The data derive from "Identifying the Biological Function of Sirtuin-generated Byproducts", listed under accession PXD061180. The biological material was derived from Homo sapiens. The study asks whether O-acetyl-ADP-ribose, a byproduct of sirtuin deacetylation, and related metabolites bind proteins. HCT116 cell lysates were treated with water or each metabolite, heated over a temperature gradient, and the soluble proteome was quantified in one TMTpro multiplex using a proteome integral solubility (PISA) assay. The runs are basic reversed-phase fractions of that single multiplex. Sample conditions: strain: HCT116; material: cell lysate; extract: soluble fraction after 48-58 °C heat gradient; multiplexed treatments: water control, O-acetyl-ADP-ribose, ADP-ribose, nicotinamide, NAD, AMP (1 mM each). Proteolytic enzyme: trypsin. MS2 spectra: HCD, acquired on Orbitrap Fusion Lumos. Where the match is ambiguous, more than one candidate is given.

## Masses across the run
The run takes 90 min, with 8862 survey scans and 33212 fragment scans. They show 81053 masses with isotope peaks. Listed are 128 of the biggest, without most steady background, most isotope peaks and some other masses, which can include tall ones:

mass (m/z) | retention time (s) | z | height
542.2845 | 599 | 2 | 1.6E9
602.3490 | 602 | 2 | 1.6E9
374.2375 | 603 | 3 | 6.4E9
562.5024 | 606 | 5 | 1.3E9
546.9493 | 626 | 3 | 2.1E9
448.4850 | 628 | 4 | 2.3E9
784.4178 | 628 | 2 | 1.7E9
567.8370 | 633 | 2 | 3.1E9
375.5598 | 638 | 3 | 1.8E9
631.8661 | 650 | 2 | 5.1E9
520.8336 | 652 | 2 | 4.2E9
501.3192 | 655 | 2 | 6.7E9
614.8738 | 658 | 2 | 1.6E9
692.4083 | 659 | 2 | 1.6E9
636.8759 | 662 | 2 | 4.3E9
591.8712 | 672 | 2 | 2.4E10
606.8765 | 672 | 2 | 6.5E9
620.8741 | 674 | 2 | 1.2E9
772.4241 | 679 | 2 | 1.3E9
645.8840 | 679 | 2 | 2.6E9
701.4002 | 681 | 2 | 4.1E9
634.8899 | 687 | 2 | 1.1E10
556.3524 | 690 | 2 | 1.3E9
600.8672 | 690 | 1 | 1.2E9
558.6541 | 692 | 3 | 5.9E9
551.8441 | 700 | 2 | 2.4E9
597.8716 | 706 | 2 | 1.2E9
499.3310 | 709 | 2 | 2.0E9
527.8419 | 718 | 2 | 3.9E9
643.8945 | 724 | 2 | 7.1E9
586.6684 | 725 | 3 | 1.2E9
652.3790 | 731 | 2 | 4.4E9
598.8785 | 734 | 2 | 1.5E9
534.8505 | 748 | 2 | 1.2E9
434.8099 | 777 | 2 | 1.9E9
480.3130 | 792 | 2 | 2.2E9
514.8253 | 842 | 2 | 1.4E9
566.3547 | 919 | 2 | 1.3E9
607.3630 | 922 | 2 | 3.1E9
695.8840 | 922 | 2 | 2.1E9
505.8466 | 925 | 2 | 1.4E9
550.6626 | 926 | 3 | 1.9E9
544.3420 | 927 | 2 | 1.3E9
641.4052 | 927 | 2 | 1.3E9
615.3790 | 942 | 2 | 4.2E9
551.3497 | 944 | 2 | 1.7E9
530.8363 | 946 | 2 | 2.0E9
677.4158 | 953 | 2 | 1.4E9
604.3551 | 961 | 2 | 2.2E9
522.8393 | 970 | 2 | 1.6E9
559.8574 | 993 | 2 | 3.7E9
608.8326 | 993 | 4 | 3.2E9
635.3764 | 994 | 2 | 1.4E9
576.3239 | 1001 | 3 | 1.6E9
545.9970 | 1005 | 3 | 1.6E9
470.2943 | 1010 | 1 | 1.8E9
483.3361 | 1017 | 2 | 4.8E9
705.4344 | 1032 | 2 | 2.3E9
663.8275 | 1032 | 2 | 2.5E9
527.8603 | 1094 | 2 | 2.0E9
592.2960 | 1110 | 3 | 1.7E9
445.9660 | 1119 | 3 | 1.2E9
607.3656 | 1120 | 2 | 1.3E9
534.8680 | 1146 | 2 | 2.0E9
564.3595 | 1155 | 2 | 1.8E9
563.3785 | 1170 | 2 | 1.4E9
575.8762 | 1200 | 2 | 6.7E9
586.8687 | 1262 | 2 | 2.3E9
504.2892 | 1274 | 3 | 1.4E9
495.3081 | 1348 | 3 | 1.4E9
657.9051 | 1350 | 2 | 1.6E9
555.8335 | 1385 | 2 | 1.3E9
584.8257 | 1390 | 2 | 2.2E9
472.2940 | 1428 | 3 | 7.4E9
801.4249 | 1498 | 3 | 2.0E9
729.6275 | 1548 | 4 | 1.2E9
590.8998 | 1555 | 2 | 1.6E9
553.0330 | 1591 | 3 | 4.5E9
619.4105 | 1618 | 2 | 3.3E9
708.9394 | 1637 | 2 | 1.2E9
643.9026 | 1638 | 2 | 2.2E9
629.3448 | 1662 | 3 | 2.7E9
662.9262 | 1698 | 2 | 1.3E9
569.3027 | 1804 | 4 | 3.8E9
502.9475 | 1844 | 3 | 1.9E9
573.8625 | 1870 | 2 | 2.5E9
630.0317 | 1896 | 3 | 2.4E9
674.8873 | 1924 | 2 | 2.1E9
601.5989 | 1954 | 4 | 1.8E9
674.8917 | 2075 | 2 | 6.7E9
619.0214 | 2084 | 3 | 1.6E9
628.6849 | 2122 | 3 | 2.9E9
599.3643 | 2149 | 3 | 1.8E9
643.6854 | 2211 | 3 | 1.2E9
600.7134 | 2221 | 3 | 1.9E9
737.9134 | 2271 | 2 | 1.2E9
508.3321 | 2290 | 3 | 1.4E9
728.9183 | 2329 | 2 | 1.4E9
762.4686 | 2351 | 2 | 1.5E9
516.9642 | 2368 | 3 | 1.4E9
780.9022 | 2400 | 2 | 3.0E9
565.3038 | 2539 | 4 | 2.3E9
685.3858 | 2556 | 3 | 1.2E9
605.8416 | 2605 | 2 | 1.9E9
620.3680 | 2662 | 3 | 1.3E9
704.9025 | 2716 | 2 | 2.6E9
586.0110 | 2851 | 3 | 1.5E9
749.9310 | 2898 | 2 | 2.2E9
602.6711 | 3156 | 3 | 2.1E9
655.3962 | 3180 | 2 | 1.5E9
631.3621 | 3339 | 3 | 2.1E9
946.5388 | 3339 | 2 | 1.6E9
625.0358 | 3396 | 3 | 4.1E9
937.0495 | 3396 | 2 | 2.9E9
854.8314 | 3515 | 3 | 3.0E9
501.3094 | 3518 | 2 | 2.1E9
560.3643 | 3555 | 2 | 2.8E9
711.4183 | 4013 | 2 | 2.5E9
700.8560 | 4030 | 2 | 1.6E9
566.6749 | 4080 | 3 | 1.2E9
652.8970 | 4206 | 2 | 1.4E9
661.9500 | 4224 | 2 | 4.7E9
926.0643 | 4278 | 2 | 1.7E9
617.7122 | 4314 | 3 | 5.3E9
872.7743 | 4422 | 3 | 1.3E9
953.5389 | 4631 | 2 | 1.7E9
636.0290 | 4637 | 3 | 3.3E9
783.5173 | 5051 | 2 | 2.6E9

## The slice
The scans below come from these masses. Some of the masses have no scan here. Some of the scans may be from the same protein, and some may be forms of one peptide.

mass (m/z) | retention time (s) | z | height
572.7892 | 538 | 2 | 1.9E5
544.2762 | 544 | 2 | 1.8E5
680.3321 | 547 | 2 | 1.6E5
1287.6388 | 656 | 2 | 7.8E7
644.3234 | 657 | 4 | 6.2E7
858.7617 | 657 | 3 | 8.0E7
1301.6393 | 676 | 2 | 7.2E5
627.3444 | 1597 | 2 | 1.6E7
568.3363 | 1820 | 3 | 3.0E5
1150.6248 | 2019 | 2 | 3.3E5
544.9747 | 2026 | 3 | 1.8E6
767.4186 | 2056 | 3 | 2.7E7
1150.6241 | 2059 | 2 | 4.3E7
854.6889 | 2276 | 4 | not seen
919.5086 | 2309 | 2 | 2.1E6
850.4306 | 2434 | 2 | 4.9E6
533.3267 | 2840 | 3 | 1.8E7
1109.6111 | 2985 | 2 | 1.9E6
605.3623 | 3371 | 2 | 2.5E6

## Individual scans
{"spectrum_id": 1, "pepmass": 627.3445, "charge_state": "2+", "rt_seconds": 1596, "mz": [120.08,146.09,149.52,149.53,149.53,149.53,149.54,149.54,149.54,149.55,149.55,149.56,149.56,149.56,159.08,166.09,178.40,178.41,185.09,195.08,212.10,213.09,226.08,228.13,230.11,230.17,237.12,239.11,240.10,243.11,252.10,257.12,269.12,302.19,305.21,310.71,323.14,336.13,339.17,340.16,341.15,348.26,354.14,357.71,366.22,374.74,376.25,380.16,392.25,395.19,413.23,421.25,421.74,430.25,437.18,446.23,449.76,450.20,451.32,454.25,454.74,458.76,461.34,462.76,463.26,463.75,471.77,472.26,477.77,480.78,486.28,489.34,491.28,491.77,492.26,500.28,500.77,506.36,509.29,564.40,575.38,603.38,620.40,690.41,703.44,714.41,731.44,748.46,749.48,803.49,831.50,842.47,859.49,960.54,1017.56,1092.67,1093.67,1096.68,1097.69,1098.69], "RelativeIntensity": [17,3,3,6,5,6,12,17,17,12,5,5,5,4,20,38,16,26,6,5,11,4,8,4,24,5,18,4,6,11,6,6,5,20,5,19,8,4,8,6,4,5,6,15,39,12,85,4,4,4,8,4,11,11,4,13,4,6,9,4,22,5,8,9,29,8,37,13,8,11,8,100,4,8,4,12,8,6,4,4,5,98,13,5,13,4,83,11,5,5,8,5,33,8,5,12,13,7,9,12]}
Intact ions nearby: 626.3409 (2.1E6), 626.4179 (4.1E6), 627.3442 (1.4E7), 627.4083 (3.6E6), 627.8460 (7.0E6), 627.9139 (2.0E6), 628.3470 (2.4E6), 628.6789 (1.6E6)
Peak identities: y(1) (166.09) | y(2) (237.12) | y(4) (395.19) | b(1) (376.25) | b(2) (489.34) | b(3) (603.38) | b(4) (731.44) | b(5) (859.49) | b(6) (960.54) | b(7) (1017.56) | b(4)-NH3 (714.41) | b(5)-NH3 (842.47) | a(1) (348.26) | a(2) (461.34) | a(3) (575.38) | a(4) (703.44) | a(5) (831.50) | int. TGA-H2O (212.10) | int. TGA (230.11) | immonium F (120.08) | tag ion (305.21)
Match: [+304.2071]-AINQQTGAF
Estimated probability: 0.99

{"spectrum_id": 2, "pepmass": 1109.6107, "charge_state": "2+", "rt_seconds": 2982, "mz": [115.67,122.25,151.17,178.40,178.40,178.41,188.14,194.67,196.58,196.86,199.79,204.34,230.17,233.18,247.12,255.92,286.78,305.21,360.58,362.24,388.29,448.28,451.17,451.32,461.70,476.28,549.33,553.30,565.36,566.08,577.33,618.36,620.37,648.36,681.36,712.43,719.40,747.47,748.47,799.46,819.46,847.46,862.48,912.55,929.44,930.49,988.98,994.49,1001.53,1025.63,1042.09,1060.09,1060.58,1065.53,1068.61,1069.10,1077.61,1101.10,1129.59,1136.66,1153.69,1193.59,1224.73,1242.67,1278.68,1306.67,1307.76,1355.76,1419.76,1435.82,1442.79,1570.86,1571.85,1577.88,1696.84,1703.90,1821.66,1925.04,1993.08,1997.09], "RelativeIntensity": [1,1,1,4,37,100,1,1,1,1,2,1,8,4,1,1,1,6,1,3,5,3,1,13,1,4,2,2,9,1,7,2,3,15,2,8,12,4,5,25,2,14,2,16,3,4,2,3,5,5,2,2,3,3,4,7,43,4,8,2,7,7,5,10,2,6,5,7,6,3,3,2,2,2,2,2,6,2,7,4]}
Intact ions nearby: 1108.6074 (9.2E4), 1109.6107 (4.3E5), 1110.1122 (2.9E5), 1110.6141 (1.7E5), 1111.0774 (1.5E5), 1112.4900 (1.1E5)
Peak identities: y(1) (451.32) | y(2) (565.36) | y(3) (712.43) | y(4) (799.46) | y(5) (912.55) | y(6) (1025.63) | y(7) (1153.69) | y(8) (1224.73) | y(11) (1570.86) | b(1) (362.24) | b(2) (476.28) | b(3) (577.33) | b(4) (648.36) | b(5) (719.40) | b(6) (847.46) | b(7) (994.49) | b(8) (1065.53) | b(9) (1193.59) | b(10) (1306.67) | b(11) (1419.76) | y(7)-NH3 (1136.66) | y(9)-CH4SO (1307.76) | y(10)-CH4SO (1435.82) | b(7)-CH4SO (930.49) | b(8)-CH4SO (1001.53) | b(9)-CH4SO (1129.59) | b(10)-CH4SO (1242.67) | b(11)-CH4SO (1355.76) | b(12)-CH4SO (1442.79) | b(14)-CH4SO (1703.90) | a(2) (448.28) | a(3) (549.33) | a(4) (620.37) | a(6) (819.46) | a(10) (1278.68) | precursor-CH4SO++ (1077.61) | precursor-NH3++ (1101.10) | tag ion (305.21) | y(11) iso1 (1571.85)
Match: [+304.2071]-GNTAAQM[+15.9949]AQILSFNK[+304.2071]
Estimated probability: 0.99

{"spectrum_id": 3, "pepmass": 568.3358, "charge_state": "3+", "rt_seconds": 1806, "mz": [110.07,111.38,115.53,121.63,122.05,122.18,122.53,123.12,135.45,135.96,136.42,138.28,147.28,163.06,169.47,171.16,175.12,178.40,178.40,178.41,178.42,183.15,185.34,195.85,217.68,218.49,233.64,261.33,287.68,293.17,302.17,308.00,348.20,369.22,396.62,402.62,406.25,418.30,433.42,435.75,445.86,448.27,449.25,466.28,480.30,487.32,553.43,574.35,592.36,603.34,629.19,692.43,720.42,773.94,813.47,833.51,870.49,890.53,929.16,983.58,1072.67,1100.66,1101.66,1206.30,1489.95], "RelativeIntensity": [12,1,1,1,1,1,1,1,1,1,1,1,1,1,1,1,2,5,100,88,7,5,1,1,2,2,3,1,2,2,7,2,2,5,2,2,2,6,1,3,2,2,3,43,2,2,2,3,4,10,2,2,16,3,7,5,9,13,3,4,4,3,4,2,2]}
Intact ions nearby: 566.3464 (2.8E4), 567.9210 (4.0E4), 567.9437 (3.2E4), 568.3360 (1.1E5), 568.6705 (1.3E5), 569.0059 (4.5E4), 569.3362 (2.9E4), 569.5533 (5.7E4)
Peak identities: y(1) (175.12) | y(3) (369.22) | y(4) (466.28) | y(4)++ (233.64) | y(5) (603.34) | y(5)++ (302.17) | y(7) (813.47) | y(8) (870.49) | y(8)++ (435.75) | y(9) (983.58) | b(1) (418.30) | b(3) (592.36) | b(4) (720.42) | b(5) (833.51) | b(6) (890.53) | b(8) (1100.66) | y(4)-H2O (448.27) | y(4)-NH3 (449.25) | b(2)-H2O (487.32) | b(3)-H2O (574.35) | a(4) (692.43) | a(8) (1072.67) | int. PIH (348.20) | immonium H (110.07) | b(8) iso1 (1101.66)
Match: [+304.2071]-ISSQLGPIHPPPR
Estimated probability: 0.99

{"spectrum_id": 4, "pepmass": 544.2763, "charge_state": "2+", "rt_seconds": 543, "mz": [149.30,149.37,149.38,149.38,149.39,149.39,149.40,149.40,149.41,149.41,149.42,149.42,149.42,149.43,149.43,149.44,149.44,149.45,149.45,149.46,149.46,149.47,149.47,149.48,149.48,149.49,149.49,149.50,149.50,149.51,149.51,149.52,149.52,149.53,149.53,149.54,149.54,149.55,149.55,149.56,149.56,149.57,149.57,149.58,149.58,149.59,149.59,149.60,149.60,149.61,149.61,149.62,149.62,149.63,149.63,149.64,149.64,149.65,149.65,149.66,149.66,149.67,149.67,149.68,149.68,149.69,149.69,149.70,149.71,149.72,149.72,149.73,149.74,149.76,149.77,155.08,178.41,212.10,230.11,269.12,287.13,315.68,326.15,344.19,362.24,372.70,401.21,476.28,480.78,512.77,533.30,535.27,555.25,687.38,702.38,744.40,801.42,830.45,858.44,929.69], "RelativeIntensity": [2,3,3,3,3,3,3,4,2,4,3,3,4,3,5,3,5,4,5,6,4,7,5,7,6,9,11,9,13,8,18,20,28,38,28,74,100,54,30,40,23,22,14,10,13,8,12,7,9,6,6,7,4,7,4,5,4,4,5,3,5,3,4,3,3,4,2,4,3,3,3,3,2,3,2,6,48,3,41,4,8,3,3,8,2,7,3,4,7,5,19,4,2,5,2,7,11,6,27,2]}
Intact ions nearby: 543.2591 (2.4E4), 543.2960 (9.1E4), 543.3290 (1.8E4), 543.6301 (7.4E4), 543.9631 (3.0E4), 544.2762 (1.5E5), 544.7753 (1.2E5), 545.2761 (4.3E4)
Peak identities: y(3) (230.11) | y(4) (287.13) | y(8) (555.25) | b(1) (362.24) | b(3) (476.28) | b(4) (533.30) | b(6) (687.38) | b(7) (744.40) | b(8) (801.42) | b(9) (858.44) | y(3)-H2O (212.10) | y(4)-H2O (269.12) | a(9) (830.45) | precursor-H2O++ (535.27)
Match: [+304.2071]-GGGGPGGGGPGG
Estimated probability: 0.90

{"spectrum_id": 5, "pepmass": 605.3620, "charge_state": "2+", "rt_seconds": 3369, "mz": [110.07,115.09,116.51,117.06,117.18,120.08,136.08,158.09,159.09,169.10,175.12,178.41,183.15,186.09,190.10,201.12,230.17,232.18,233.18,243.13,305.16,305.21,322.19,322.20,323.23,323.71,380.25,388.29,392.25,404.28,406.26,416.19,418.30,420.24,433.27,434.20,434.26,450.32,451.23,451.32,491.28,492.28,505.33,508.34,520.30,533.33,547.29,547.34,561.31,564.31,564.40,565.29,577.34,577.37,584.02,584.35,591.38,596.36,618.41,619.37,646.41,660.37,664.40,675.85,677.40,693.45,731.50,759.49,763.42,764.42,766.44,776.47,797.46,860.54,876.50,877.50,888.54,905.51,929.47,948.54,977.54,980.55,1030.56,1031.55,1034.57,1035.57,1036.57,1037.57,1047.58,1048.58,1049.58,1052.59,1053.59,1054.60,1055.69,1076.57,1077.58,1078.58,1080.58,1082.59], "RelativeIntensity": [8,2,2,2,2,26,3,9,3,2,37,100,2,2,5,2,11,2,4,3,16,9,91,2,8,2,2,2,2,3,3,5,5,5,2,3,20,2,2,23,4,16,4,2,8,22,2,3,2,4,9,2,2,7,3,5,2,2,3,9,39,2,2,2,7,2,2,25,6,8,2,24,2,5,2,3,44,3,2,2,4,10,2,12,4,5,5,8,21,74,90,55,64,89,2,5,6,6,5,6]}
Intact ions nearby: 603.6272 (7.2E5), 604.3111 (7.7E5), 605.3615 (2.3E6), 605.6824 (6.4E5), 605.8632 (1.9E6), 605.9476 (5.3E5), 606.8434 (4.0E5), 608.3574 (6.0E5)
Peak identities: y(1) (175.12) | y(2) (322.19) | y(3) (451.23) | y(4) (564.31) | y(5) (677.40) | y(6) (776.47) | b(1) (434.26) | b(2) (533.33) | b(3) (646.41) | b(4) (759.49) | b(5) (888.54) | y(1)-NH3 (158.09) | y(2)-NH3 (305.16) | y(3)-NH3 (434.20) | y(4)-NH3 (547.29) | y(5)-NH3 (660.37) | a(1) (406.26) | a(2) (505.33) | a(3) (618.41) | a(4) (731.50) | a(5) (860.54) | precursor-H2O++ (596.36) | immonium F (120.08) | tag ion (305.21)
Match: [+304.2071]-EVLLEFR
Estimated probability: 0.99

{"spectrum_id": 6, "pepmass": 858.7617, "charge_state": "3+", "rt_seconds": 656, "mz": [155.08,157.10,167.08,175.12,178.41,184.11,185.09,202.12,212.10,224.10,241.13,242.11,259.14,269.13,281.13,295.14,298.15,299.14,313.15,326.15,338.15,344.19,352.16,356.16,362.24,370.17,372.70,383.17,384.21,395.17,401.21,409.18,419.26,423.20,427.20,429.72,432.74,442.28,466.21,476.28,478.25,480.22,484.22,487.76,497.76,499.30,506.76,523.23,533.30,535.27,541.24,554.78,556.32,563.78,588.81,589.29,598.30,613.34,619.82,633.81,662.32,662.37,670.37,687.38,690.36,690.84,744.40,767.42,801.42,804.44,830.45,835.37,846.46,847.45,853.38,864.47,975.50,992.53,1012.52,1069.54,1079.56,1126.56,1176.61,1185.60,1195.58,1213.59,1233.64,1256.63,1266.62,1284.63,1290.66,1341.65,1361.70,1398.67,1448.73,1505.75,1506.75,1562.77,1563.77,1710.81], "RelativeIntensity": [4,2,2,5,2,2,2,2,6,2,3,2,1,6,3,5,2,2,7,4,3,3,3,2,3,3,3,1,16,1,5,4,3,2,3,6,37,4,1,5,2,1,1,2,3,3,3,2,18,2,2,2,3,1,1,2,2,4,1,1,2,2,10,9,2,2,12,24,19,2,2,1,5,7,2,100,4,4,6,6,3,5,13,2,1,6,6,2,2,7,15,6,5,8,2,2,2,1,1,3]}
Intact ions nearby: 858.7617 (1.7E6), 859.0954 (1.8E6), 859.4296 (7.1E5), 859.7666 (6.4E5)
Against scan 4, this peptide measures about 1486.73 Da heavier. Shared peaks include that scan's b(1), b(3), b(4), b(6), b(7) and b(8).
Peak identities: y(1) (175.12) | y(4) (442.28) | y(5) (499.30) | y(6) (556.32) | y(7) (613.34) | y(8) (670.37) | y(9) (767.42) | y(9)++ (384.21) | y(10) (864.47) | y(10)++ (432.74) | y(11) (992.53) | y(12) (1079.56) | y(13) (1176.61) | y(13)++ (588.81) | y(14) (1233.64) | y(15) (1290.66) | y(16) (1361.70) | y(17) (1448.73) | y(18) (1505.75) | y(19) (1562.77) | b(1) (362.24) | b(2) (419.26) | b(3) (476.28) | b(4) (533.30) | b(6) (687.38) | b(7) (744.40) | b(8) (801.42) | b(11) (1012.52) | b(12) (1069.54) | b(13) (1126.56) | b(14) (1213.59) | b(15) (1284.63) | b(16) (1341.65) | b(17) (1398.67) | b(20) (1710.81) | y(10)-NH3 (847.45) | y(11)-NH3 (975.50) | b(14)-H2O (1195.58) | b(15)-H2O (1266.62) | a(14) (1185.60) | a(15) (1256.63) | int. GP (155.08) | int. PS-CO (157.10) | int. PS-H2O (167.08) | int. PS (185.09) | int. GGP (212.10) | int. GPS-H2O (224.10) | int. GPS (242.11) | int. GGGP (269.13) | int. PSQ-H2O (295.14) | int. GGPS (299.14) | int. PSQ (313.15) | int. PGGGG (326.15) | int. PGGGS (356.16) | int. GPSQ (370.17) | int. PGGGGP (423.20) | int. PGGGSA (427.20) | y(18) iso1 (1506.75) | y(19) iso1 (1563.77)
Match: [+304.2071]-GGGGPGGGGPGGGSAGGPSQPPGGGGPGIR
Estimated probability: 0.99

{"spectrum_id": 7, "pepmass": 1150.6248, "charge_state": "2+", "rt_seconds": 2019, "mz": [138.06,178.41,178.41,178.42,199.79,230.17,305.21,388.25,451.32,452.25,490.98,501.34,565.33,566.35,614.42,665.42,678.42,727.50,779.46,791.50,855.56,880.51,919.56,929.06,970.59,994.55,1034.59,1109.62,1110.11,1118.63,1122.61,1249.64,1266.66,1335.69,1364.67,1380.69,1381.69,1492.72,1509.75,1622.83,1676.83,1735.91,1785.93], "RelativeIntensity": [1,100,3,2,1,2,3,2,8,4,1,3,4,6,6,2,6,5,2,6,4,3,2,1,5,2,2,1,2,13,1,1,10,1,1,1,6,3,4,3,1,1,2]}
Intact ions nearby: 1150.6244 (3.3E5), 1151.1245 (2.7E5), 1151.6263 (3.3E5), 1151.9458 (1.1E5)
Peak identities: y(1) (451.32) | y(2) (566.35) | y(3) (665.42) | y(4) (779.46) | y(5) (880.51) | y(6) (994.55) | y(7) (1122.61) | y(9) (1266.66) | y(10) (1381.69) | y(11) (1509.75) | y(12) (1622.83) | y(13) (1735.91) | b(1) (452.25) | b(2) (565.33) | b(3) (678.42) | b(4) (791.50) | b(5) (919.56) | b(6) (1034.59) | y(9)-NH3 (1249.64) | y(10)-NH3 (1364.67) | y(11)-NH3 (1492.72) | b(2)-CH4SO (501.34) | b(3)-CH4SO (614.42) | b(4)-CH4SO (727.50) | b(5)-CH4SO (855.56) | b(6)-CH4SO (970.59) | b(14)-CH4SO (1785.93) | precursor-CH4SO++ (1118.63) | tag ion (305.21)
Match: [+304.2071]-M[+15.9949]ILIQDGSQNTNVDK[+304.2071]
Estimated probability: 0.99

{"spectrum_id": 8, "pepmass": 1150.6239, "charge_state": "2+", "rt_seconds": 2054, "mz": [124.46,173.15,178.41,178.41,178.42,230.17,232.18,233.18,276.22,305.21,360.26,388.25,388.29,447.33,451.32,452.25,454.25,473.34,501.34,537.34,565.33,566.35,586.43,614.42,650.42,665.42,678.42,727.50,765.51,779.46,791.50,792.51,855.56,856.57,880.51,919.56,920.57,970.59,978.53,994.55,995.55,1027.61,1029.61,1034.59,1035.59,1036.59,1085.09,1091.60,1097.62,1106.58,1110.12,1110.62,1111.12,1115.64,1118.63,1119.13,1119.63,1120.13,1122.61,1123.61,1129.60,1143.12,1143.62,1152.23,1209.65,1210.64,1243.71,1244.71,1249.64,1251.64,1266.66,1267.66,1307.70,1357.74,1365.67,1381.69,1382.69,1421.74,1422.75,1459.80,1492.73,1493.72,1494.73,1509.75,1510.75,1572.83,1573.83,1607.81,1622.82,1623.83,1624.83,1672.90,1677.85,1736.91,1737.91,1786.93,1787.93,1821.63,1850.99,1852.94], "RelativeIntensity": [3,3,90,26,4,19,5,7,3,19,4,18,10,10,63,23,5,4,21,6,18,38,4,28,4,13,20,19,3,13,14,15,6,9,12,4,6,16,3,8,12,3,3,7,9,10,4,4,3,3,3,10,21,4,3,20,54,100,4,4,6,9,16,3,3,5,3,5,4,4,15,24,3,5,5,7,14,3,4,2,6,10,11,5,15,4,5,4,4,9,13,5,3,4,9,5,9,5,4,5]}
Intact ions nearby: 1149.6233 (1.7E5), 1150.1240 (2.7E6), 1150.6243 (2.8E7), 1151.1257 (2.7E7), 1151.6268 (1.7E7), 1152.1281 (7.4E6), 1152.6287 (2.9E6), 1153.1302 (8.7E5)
The same precursor as scan 7. The peaks in common include scan 7's y(4), y(5), y(6), y(7), y(9), y(10), y(11) and y(12).
Peak identities: y(1) (451.32) | y(2) (566.35) | y(3) (665.42) | y(4) (779.46) | y(5) (880.51) | y(6) (994.55) | y(7) (1122.61) | y(8) (1209.65) | y(9) (1266.66) | y(10) (1381.69) | y(11) (1509.75) | y(12) (1622.82) | b(1) (452.25) | b(2) (565.33) | b(3) (678.42) | b(4) (791.50) | b(5) (919.56) | b(6) (1034.59) | b(7) (1091.60) | y(9)-NH3 (1249.64) | y(11)-NH3 (1492.73) | b(2)-CH4SO (501.34) | b(3)-CH4SO (614.42) | b(4)-CH4SO (727.50) | b(5)-CH4SO (855.56) | b(6)-CH4SO (970.59) | b(7)-CH4SO (1027.61) | a(2) (537.34) | a(3) (650.42) | precursor-CH4SO++ (1118.63) | tag ion (305.21) | b(6) iso1 (1035.59) | b(6) iso2 (1036.59) | y(7) iso1 (1123.61) | y(11)-NH3 iso1 (1493.72) | y(11)-NH3 iso2 (1494.73)
Match: [+304.2071]-M[+15.9949]ILIQDGSQNTNVDK[+304.2071]
Estimated probability: 0.99

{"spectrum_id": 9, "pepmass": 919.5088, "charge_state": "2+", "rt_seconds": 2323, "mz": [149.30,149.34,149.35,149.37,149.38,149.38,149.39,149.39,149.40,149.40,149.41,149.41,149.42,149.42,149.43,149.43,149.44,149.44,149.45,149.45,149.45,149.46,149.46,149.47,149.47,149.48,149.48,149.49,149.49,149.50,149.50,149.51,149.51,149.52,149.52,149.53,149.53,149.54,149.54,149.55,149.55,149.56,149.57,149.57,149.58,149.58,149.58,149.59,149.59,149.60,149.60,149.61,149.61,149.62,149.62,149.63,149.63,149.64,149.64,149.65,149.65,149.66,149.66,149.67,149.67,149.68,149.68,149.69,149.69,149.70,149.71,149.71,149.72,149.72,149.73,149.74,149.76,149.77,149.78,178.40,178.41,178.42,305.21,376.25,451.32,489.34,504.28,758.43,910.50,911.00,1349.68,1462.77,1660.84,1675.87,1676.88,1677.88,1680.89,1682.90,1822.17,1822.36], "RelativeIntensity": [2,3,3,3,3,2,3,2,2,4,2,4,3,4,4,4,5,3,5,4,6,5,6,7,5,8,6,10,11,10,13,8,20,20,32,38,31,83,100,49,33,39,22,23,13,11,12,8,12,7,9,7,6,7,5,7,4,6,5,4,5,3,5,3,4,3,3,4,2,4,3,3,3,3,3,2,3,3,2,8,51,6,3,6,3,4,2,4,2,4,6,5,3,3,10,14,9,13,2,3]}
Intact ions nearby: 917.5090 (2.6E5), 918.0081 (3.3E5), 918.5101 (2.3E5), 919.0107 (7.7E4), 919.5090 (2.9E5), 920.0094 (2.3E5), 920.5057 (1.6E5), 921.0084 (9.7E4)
Peak identities: y(4) (504.28) | y(12) (1349.68) | y(13) (1462.77) | b(1) (376.25) | b(2) (489.34) | precursor-H2O++ (910.50) | precursor-NH3++ (911.00) | tag ion (305.21)
Match: [+304.2071]-AINQQTGAFVEISR
Estimated probability: 0.60

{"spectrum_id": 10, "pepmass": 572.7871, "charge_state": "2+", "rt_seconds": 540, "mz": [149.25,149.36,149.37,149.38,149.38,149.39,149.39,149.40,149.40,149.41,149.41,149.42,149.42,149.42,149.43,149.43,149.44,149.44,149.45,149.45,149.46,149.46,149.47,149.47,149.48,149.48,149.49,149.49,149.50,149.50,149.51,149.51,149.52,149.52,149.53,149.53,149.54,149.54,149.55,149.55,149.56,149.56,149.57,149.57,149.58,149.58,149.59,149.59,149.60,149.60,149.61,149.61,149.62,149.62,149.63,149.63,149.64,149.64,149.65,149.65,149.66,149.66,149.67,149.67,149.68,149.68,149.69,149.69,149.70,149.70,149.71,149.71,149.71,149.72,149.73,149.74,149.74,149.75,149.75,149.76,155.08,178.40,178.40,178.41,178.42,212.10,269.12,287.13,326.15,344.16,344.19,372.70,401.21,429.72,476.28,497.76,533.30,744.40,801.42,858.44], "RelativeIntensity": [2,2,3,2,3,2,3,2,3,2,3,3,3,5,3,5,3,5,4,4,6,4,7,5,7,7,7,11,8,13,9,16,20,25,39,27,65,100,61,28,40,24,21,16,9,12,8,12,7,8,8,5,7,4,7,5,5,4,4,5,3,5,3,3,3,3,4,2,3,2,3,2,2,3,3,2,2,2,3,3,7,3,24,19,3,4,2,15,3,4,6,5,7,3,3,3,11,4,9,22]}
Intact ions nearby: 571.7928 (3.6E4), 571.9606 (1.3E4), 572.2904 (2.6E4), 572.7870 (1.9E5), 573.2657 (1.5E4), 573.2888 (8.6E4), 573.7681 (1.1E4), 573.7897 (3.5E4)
Compared with scan 4, the neutral mass is about 57.02 Da heavier. Recurring here: scan 4's b(3), b(4), b(7), b(8) and b(9). Shifted by that mass: scan 4's y(3) to 287.13 (y(4) here), y(4) to 344.16 (y(5) here).
Peak identities: y(4) (287.13) | y(5) (344.16) | b(3) (476.28) | b(4) (533.30) | b(7) (744.40) | b(8) (801.42) | b(9) (858.44) | y(4)-H2O (269.12)
Match: [+304.2071]-GGGGPGGGGPGGG
Estimated probability: 0.80

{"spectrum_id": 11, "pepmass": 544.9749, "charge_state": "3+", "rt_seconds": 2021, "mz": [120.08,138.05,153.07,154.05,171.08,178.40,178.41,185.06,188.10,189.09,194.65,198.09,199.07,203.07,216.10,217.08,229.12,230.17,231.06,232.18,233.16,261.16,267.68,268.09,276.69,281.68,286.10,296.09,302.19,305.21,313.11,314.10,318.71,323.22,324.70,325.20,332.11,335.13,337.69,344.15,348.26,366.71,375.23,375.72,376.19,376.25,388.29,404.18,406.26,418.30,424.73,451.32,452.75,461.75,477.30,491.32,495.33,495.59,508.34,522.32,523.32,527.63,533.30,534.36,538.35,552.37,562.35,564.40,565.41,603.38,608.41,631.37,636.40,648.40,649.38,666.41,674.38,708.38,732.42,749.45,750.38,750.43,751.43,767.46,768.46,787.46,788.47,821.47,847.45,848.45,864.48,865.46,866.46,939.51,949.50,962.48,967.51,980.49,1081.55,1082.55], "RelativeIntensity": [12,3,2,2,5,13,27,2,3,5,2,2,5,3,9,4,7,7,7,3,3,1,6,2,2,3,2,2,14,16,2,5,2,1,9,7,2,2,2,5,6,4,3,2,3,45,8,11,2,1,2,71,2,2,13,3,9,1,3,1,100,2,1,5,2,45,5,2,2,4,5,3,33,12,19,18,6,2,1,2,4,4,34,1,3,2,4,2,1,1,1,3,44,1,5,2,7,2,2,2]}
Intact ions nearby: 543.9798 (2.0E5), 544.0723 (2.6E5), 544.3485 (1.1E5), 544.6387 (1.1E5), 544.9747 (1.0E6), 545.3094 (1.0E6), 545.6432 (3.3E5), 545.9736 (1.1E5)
Peak identities: y(1) (451.32) | y(2) (552.37) | y(2)++ (276.69) | y(3) (666.41) | y(4) (767.46) | b(1) (376.25) | b(2) (523.32) | b(3) (636.40) | b(4) (751.43) | b(5) (866.46) | b(6) (967.51) | b(7) (1081.55) | y(2)-H2O (534.36) | y(2)-H2O++ (267.68) | y(3)-H2O (648.40) | y(3)-NH3 (649.38) | y(3)-H2O++ (324.70) | y(3)-NH3++ (325.20) | y(4)-H2O (749.45) | y(4)-NH3 (750.43) | y(4)-H2O++ (375.23) | y(4)-NH3++ (375.72) | y(5)-H2O (864.48) | y(5)-NH3 (865.46) | y(6)-NH3 (980.49) | b(5)-H2O (848.45) | b(6)-H2O (949.50) | a(1) (348.26) | a(2) (495.33) | a(3) (608.41) | a(6) (939.51) | int. TN-CO (188.10) | int. DT-CO (189.09) | int. TN-H2O (198.09) | int. DT-H2O (199.07) | int. DD-CO (203.07) | int. TN (216.10) | int. DT (217.08) | int. LD (229.12) | int. DD (231.06) | int. FL-CO (233.16) | int. FL (261.16) | int. DDT-H2O (314.10) | int. DDT (332.11) | int. LDD (344.15) | int. FLD (376.19) | immonium F (120.08) | tag ion (305.21) | b(7) iso1 (1082.55)
Match: [+304.2071]-AFLDDTNTK[+304.2071]
Estimated probability: 0.99

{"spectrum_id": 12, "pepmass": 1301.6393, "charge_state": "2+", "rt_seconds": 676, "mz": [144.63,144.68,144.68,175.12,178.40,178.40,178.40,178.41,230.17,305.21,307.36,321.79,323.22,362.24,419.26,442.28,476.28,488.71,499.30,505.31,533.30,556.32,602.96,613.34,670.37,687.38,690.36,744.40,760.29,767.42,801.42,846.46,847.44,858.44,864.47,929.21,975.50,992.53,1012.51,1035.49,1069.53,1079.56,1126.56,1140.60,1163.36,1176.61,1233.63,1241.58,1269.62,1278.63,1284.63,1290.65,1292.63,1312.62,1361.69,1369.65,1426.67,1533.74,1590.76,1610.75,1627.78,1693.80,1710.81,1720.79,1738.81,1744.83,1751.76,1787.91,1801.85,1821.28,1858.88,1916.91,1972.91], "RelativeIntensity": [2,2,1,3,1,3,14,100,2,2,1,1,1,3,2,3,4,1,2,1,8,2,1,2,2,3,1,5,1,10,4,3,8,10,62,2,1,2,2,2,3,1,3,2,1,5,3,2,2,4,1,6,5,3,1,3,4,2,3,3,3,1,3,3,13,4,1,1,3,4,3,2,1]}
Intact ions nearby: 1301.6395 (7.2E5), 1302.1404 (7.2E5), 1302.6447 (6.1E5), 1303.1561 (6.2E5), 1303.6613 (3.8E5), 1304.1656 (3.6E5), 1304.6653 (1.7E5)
Against scan 6, the neutral mass is about 28.00 Da heavier. Shared peaks include scan 6's y(9), y(10), y(11), y(12), y(13), y(14), y(15) and y(16). Moved by the same mass: scan 6's b(14) to 1241.58, b(15) to 1312.62, b(16) to 1369.65, b(17) to 1426.67, b(20) to 1738.81.
Peak identities: y(1) (175.12) | y(4) (442.28) | y(5) (499.30) | y(6) (556.32) | y(7) (613.34) | y(8) (670.37) | y(9) (767.42) | y(10) (864.47) | y(11) (992.53) | y(12) (1079.56) | y(13) (1176.61) | y(14) (1233.63) | y(15) (1290.65) | y(16) (1361.69) | y(18) (1533.74) | y(19) (1590.76) | y(21) (1744.83) | y(22) (1801.85) | y(23) (1858.88) | y(25) (1972.91) | y(26)++ (1035.49) | b(1) (362.24) | b(2) (419.26) | b(3) (476.28) | b(4) (533.30) | b(6) (687.38) | b(7) (744.40) | b(8) (801.42) | b(9) (858.44) | b(11) (1012.51) | b(12) (1069.53) | b(13) (1126.56) | b(14) (1241.58) | b(15) (1312.62) | b(16) (1369.65) | b(17) (1426.67) | b(19) (1610.75) | b(20) (1738.81) | y(10)-NH3 (847.44) | y(11)-NH3 (975.50) | b(20)-H2O (1720.79) | a(4) (505.31) | a(15) (1284.63) | a(20) (1710.81) | precursor-H2O++ (1292.63) | tag ion (305.21)
Match: [+304.2071]-GGGGPGGGGPGGGS[+27.9949]AGGPSQPPGGGGPGIR
Estimated probability: 0.90

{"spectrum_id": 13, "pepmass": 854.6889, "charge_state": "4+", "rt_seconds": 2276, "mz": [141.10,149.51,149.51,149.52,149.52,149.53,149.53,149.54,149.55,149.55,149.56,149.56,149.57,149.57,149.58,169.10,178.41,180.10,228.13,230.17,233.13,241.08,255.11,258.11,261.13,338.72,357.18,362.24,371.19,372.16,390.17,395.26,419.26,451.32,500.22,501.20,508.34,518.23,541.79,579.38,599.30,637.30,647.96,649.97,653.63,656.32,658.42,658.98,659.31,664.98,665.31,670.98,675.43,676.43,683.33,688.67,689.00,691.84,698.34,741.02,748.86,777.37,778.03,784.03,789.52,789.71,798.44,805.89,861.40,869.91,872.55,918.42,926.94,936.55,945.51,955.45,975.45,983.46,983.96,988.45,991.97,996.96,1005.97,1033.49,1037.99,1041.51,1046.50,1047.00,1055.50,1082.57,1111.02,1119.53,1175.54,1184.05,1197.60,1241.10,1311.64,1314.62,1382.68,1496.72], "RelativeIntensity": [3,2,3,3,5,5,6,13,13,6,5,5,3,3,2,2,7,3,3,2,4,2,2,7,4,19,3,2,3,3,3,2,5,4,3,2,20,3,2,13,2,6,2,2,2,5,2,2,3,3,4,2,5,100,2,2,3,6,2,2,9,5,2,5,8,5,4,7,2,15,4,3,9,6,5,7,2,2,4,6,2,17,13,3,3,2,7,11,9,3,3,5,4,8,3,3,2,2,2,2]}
Peak identities: y(1) (451.32) | y(2) (508.34) | y(3) (579.38) | y(4) (676.43) | y(4)++ (338.72) | y(5) (789.52) | y(5)++ (395.26) | y(6) (936.55) | b(1) (362.24) | b(2) (419.26) | b(6) (798.44) | b(7) (945.51) | b(8) (1082.57) | b(8)++ (541.79) | b(9) (1197.60) | b(9)++ (599.30) | b(10) (1311.64) | b(10)++ (656.32) | b(11) (1382.68) | b(11)++ (691.84) | b(12) (1496.72) | b(12)++ (748.86) | b(13)++ (777.37) | b(14)++ (805.89) | b(15)++ (869.91) | b(16)++ (926.94) | b(17)++ (955.45) | b(18)++ (1005.97) | b(19)++ (1055.50) | b(20)++ (1119.53) | b(21)++ (1184.05) | y(4)-H2O (658.42) | y(6)-CH4SO (872.55) | b(11)-NH3++ (683.33) | b(15)-NH3++ (861.40) | b(16)-NH3++ (918.42) | b(18)-H2O++ (996.96) | b(19)-H2O++ (1046.50) | b(19)-NH3++ (1047.00) | b(20)-NH3++ (1111.02) | b(21)-NH3++ (1175.54) | int. PA-CO (141.10) | int. PA (169.10) | int. VQ (228.13) | int. IM[+15.9949]-CO (233.13) | int. QE (258.11) | int. IM[+15.9949] (261.13) | int. VQE (357.18) | int. QEI (371.19) | int. EIM[+15.9949]-H2O (372.16) | int. EIM[+15.9949] (390.17) | int. QEIM[+15.9949] (518.23)
Match: [+304.2071]-GGPPGQFHDNANGGQNGTVQEIM[+15.9949]IPAGK[+304.2071]
Estimated probability: 0.99

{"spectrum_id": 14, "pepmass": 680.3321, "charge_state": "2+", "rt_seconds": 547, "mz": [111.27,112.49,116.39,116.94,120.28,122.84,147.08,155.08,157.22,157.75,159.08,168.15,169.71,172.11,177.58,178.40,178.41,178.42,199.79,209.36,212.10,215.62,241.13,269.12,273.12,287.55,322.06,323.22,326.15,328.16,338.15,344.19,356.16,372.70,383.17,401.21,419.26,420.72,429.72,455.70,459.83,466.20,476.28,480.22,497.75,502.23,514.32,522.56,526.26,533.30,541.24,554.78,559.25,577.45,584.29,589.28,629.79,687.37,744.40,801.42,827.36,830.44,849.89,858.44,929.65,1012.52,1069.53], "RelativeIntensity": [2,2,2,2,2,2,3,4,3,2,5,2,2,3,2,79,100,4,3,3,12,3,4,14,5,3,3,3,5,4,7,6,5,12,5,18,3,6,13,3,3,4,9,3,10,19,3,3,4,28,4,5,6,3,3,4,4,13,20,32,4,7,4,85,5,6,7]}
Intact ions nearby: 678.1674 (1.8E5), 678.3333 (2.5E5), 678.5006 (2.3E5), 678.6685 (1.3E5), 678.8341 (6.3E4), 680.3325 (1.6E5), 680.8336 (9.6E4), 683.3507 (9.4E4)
Compared with scan 4, the neutral mass is about 272.11 Da heavier. Recurring here: scan 4's b(3), b(4), b(6), b(7), b(8) and b(9). Shifted by that mass: scan 4's y(3) to 502.23 (y(7) here), y(4) to 559.25 (y(8) here), y(8) to 827.36 (y(12) here).
Peak identities: y(2) (147.08) | y(7) (502.23) | y(8) (559.25) | y(12) (827.36) | b(2) (419.26) | b(3) (476.28) | b(4) (533.30) | b(6) (687.37) | b(7) (744.40) | b(8) (801.42) | b(9) (858.44) | b(11) (1012.52) | b(12) (1069.53) | y(4)-H2O (273.12) | y(8)-H2O (541.24) | a(9) (830.44) | int. GGP (212.10) | int. GGGP (269.12) | int. PGGGG (326.15) | int. PGGGS (356.16)
Match: [+304.2071]-GGGGPGGGGPGGGSAG
Estimated probability: 0.99

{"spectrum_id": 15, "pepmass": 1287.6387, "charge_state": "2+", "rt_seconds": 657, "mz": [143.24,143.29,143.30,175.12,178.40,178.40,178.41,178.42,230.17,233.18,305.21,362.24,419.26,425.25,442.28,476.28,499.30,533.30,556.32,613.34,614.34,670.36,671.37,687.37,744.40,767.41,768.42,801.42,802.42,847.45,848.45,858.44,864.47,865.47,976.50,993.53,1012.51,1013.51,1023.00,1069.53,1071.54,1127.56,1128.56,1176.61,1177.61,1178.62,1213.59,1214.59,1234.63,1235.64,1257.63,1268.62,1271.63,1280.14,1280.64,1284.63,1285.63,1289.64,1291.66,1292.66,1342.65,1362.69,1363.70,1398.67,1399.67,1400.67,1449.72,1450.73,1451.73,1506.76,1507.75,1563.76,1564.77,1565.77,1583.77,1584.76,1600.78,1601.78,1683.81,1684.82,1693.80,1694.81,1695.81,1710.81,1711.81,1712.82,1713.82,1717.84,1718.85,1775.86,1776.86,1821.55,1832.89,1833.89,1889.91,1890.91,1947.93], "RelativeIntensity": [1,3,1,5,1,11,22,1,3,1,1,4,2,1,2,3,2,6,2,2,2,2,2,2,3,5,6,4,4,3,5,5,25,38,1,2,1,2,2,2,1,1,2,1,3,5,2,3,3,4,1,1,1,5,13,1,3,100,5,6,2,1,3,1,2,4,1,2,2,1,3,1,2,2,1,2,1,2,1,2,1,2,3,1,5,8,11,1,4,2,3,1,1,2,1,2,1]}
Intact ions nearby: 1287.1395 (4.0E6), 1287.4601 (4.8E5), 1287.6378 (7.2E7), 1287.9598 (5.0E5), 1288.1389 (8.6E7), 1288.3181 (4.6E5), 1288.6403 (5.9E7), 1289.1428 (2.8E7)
Same neutral mass as scan 6, in a different charge state and at about the same time. Shared peaks include that scan's y(4), y(5), y(6), y(7), y(8), y(9), y(10) and y(13).
Peak identities: y(1) (175.12) | y(4) (442.28) | y(5) (499.30) | y(6) (556.32) | y(7) (613.34) | y(8) (670.36) | y(9) (767.41) | y(10) (864.47) | y(13) (1176.61) | b(1) (362.24) | b(2) (419.26) | b(3) (476.28) | b(4) (533.30) | b(6) (687.37) | b(7) (744.40) | b(8) (801.42) | b(9) (858.44) | b(11) (1012.51) | b(12) (1069.53) | b(14) (1213.59) | b(15) (1284.63) | b(17) (1398.67) | b(20) (1710.81) | y(4)-NH3 (425.25) | y(10)-NH3 (847.45) | y(20)-H2O (1601.78) | b(20)-NH3 (1693.80) | tag ion (305.21) | b(20)-NH3 iso1 (1694.81) | b(20)-NH3 iso2 (1695.81)
Match: [+304.2071]-GGGGPGGGGPGGGSAGGPSQPPGGGGPGIR
Estimated probability: 0.99

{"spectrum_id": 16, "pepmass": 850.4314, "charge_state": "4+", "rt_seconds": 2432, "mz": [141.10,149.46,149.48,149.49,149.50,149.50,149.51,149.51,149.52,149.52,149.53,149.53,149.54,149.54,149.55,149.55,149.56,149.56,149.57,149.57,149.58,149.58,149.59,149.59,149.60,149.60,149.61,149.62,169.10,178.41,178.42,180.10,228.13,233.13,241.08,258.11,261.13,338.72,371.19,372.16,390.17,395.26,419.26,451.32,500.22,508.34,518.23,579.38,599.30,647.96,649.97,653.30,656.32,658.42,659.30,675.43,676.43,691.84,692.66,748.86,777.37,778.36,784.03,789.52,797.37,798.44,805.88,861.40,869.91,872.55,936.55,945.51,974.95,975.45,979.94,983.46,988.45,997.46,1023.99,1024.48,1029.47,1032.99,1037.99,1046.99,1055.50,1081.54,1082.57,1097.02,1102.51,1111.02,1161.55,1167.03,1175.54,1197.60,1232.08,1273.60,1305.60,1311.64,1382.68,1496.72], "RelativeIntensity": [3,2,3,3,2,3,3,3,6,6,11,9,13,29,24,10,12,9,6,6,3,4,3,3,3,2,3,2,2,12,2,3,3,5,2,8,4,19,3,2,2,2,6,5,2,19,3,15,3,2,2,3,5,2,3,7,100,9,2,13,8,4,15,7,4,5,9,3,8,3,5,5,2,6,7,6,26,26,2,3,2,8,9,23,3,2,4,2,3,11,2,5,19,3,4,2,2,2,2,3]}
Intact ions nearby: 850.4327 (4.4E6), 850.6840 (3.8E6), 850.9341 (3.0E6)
Relative to scan 13, this peptide measures about 17.03 Da lighter. Shared peaks include that scan's y(1), y(2), y(3), y(4), y(4)++, y(5), y(5)++ and y(6). Shifted by that mass, divided by the ion's charge: that scan's b(18)++ to 997.46, b(19)++ to 1046.99, b(20)++ to 1111.02, b(21)++ to 1175.54.
Peak identities: y(1) (451.32) | y(2) (508.34) | y(3) (579.38) | y(4) (676.43) | y(4)++ (338.72) | y(5) (789.52) | y(5)++ (395.26) | y(6) (936.55) | b(2) (419.26) | b(6) (798.44) | b(7) (945.51) | b(8) (1082.57) | b(9) (1197.60) | b(9)++ (599.30) | b(10) (1311.64) | b(10)++ (656.32) | b(11) (1382.68) | b(11)++ (691.84) | b(12) (1496.72) | b(12)++ (748.86) | b(13)++ (777.37) | b(14)++ (805.88) | b(15)++ (869.91) | b(18)++ (997.46) | b(19)++ (1046.99) | b(20)++ (1111.02) | b(21)++ (1175.54) | b(22)++ (1232.08) | b(23)++ (1305.60) | y(4)-H2O (658.42) | y(6)-CH4SO (872.55) | b(14)-NH3++ (797.37) | b(15)-NH3++ (861.40) | b(18)-H2O++ (988.45) | b(19)-H2O++ (1037.99) | b(20)-NH3++ (1102.51) | b(21)-NH3++ (1167.03) | int. PA-CO (141.10) | int. PA (169.10) | int. VQ (228.13) | int. IM[+15.9949]-CO (233.13) | int. QE (258.11) | int. IM[+15.9949] (261.13) | int. QEI (371.19) | int. EIM[+15.9949]-H2O (372.16) | int. EIM[+15.9949] (390.17) | int. QEIM[+15.9949] (518.23)
Match: [+304.2071]-GGPPGQFHDNANGGQN[-17.0265]GTVQEIM[+15.9949]IPAGK[+304.2071]
Estimated probability: 0.50
Could also be: [+304.2071]-GGPPGQFHDNANGGQ[-17.0265]NGTVQEIM[+15.9949]IPAGK[+304.2071], probability 0.15

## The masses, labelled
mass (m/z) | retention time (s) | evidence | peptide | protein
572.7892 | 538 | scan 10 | [+304.2071]-GGGGPGGGGPGGG (uncertain) | KHSRP, if the peptide is right
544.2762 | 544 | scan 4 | [+304.2071]-GGGGPGGGGPGG | KHSRP
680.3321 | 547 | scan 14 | [+304.2071]-GGGGPGGGGPGGGSAG | KHSRP
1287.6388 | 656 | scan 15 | [+304.2071]-GGGGPGGGGPGGGSAGGPSQPPGGGGPGIR | KHSRP
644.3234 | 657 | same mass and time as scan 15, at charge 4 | [+304.2071]-GGGGPGGGGPGGGSAGGPSQPPGGGGPGIR | KHSRP
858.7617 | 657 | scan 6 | [+304.2071]-GGGGPGGGGPGGGSAGGPSQPPGGGGPGIR | KHSRP
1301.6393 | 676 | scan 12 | [+304.2071]-GGGGPGGGGPGGGS[+27.9949]AGGPSQPPGGGGPGIR | KHSRP
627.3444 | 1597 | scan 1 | [+304.2071]-AINQQTGAF | KHSRP
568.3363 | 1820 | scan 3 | [+304.2071]-ISSQLGPIHPPPR | KHSRP
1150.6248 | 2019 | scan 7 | [+304.2071]-M[+15.9949]ILIQDGSQNTNVDK[+304.2071] | KHSRP
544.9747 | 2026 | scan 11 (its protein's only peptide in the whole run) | [+304.2071]-AFLDDTNTK[+304.2071] | DOCK9 (rests on one peptide)
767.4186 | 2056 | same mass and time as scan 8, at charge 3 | [+304.2071]-M[+15.9949]ILIQDGSQNTNVDK[+304.2071] | KHSRP
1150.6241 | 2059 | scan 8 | [+304.2071]-M[+15.9949]ILIQDGSQNTNVDK[+304.2071] | KHSRP
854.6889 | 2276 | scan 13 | [+304.2071]-GGPPGQFHDNANGGQNGTVQEIM[+15.9949]IPAGK[+304.2071] | KHSRP
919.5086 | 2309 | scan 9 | [+304.2071]-AINQQTGAFVEISR (uncertain) | KHSRP, if the peptide is right
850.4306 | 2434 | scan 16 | [+304.2071]-GGPPGQFHDNANGGQN[-17.0265]GTVQEIM[+15.9949]IPAGK[+304.2071] (uncertain) | KHSRP, if the peptide is right
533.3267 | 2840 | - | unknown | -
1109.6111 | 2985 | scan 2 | [+304.2071]-GNTAAQM[+15.9949]AQILSFNK[+304.2071] | SERPINB6
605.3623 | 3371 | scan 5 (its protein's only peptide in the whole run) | [+304.2071]-EVLLEFR | MPHOSPH8 (rests on one peptide)

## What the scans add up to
- Scans 1, 3, 4, 6, 7, 8, 12, 13, 14 and 15: 7 peptides of Far upstream element-binding protein 2 (KHSRP, Q92945). These scans cover residues 41-70, 130-142, 217-244, 267-281 and 449-457 of its 711 residues. Scans 9, 10 and 16 may belong here too.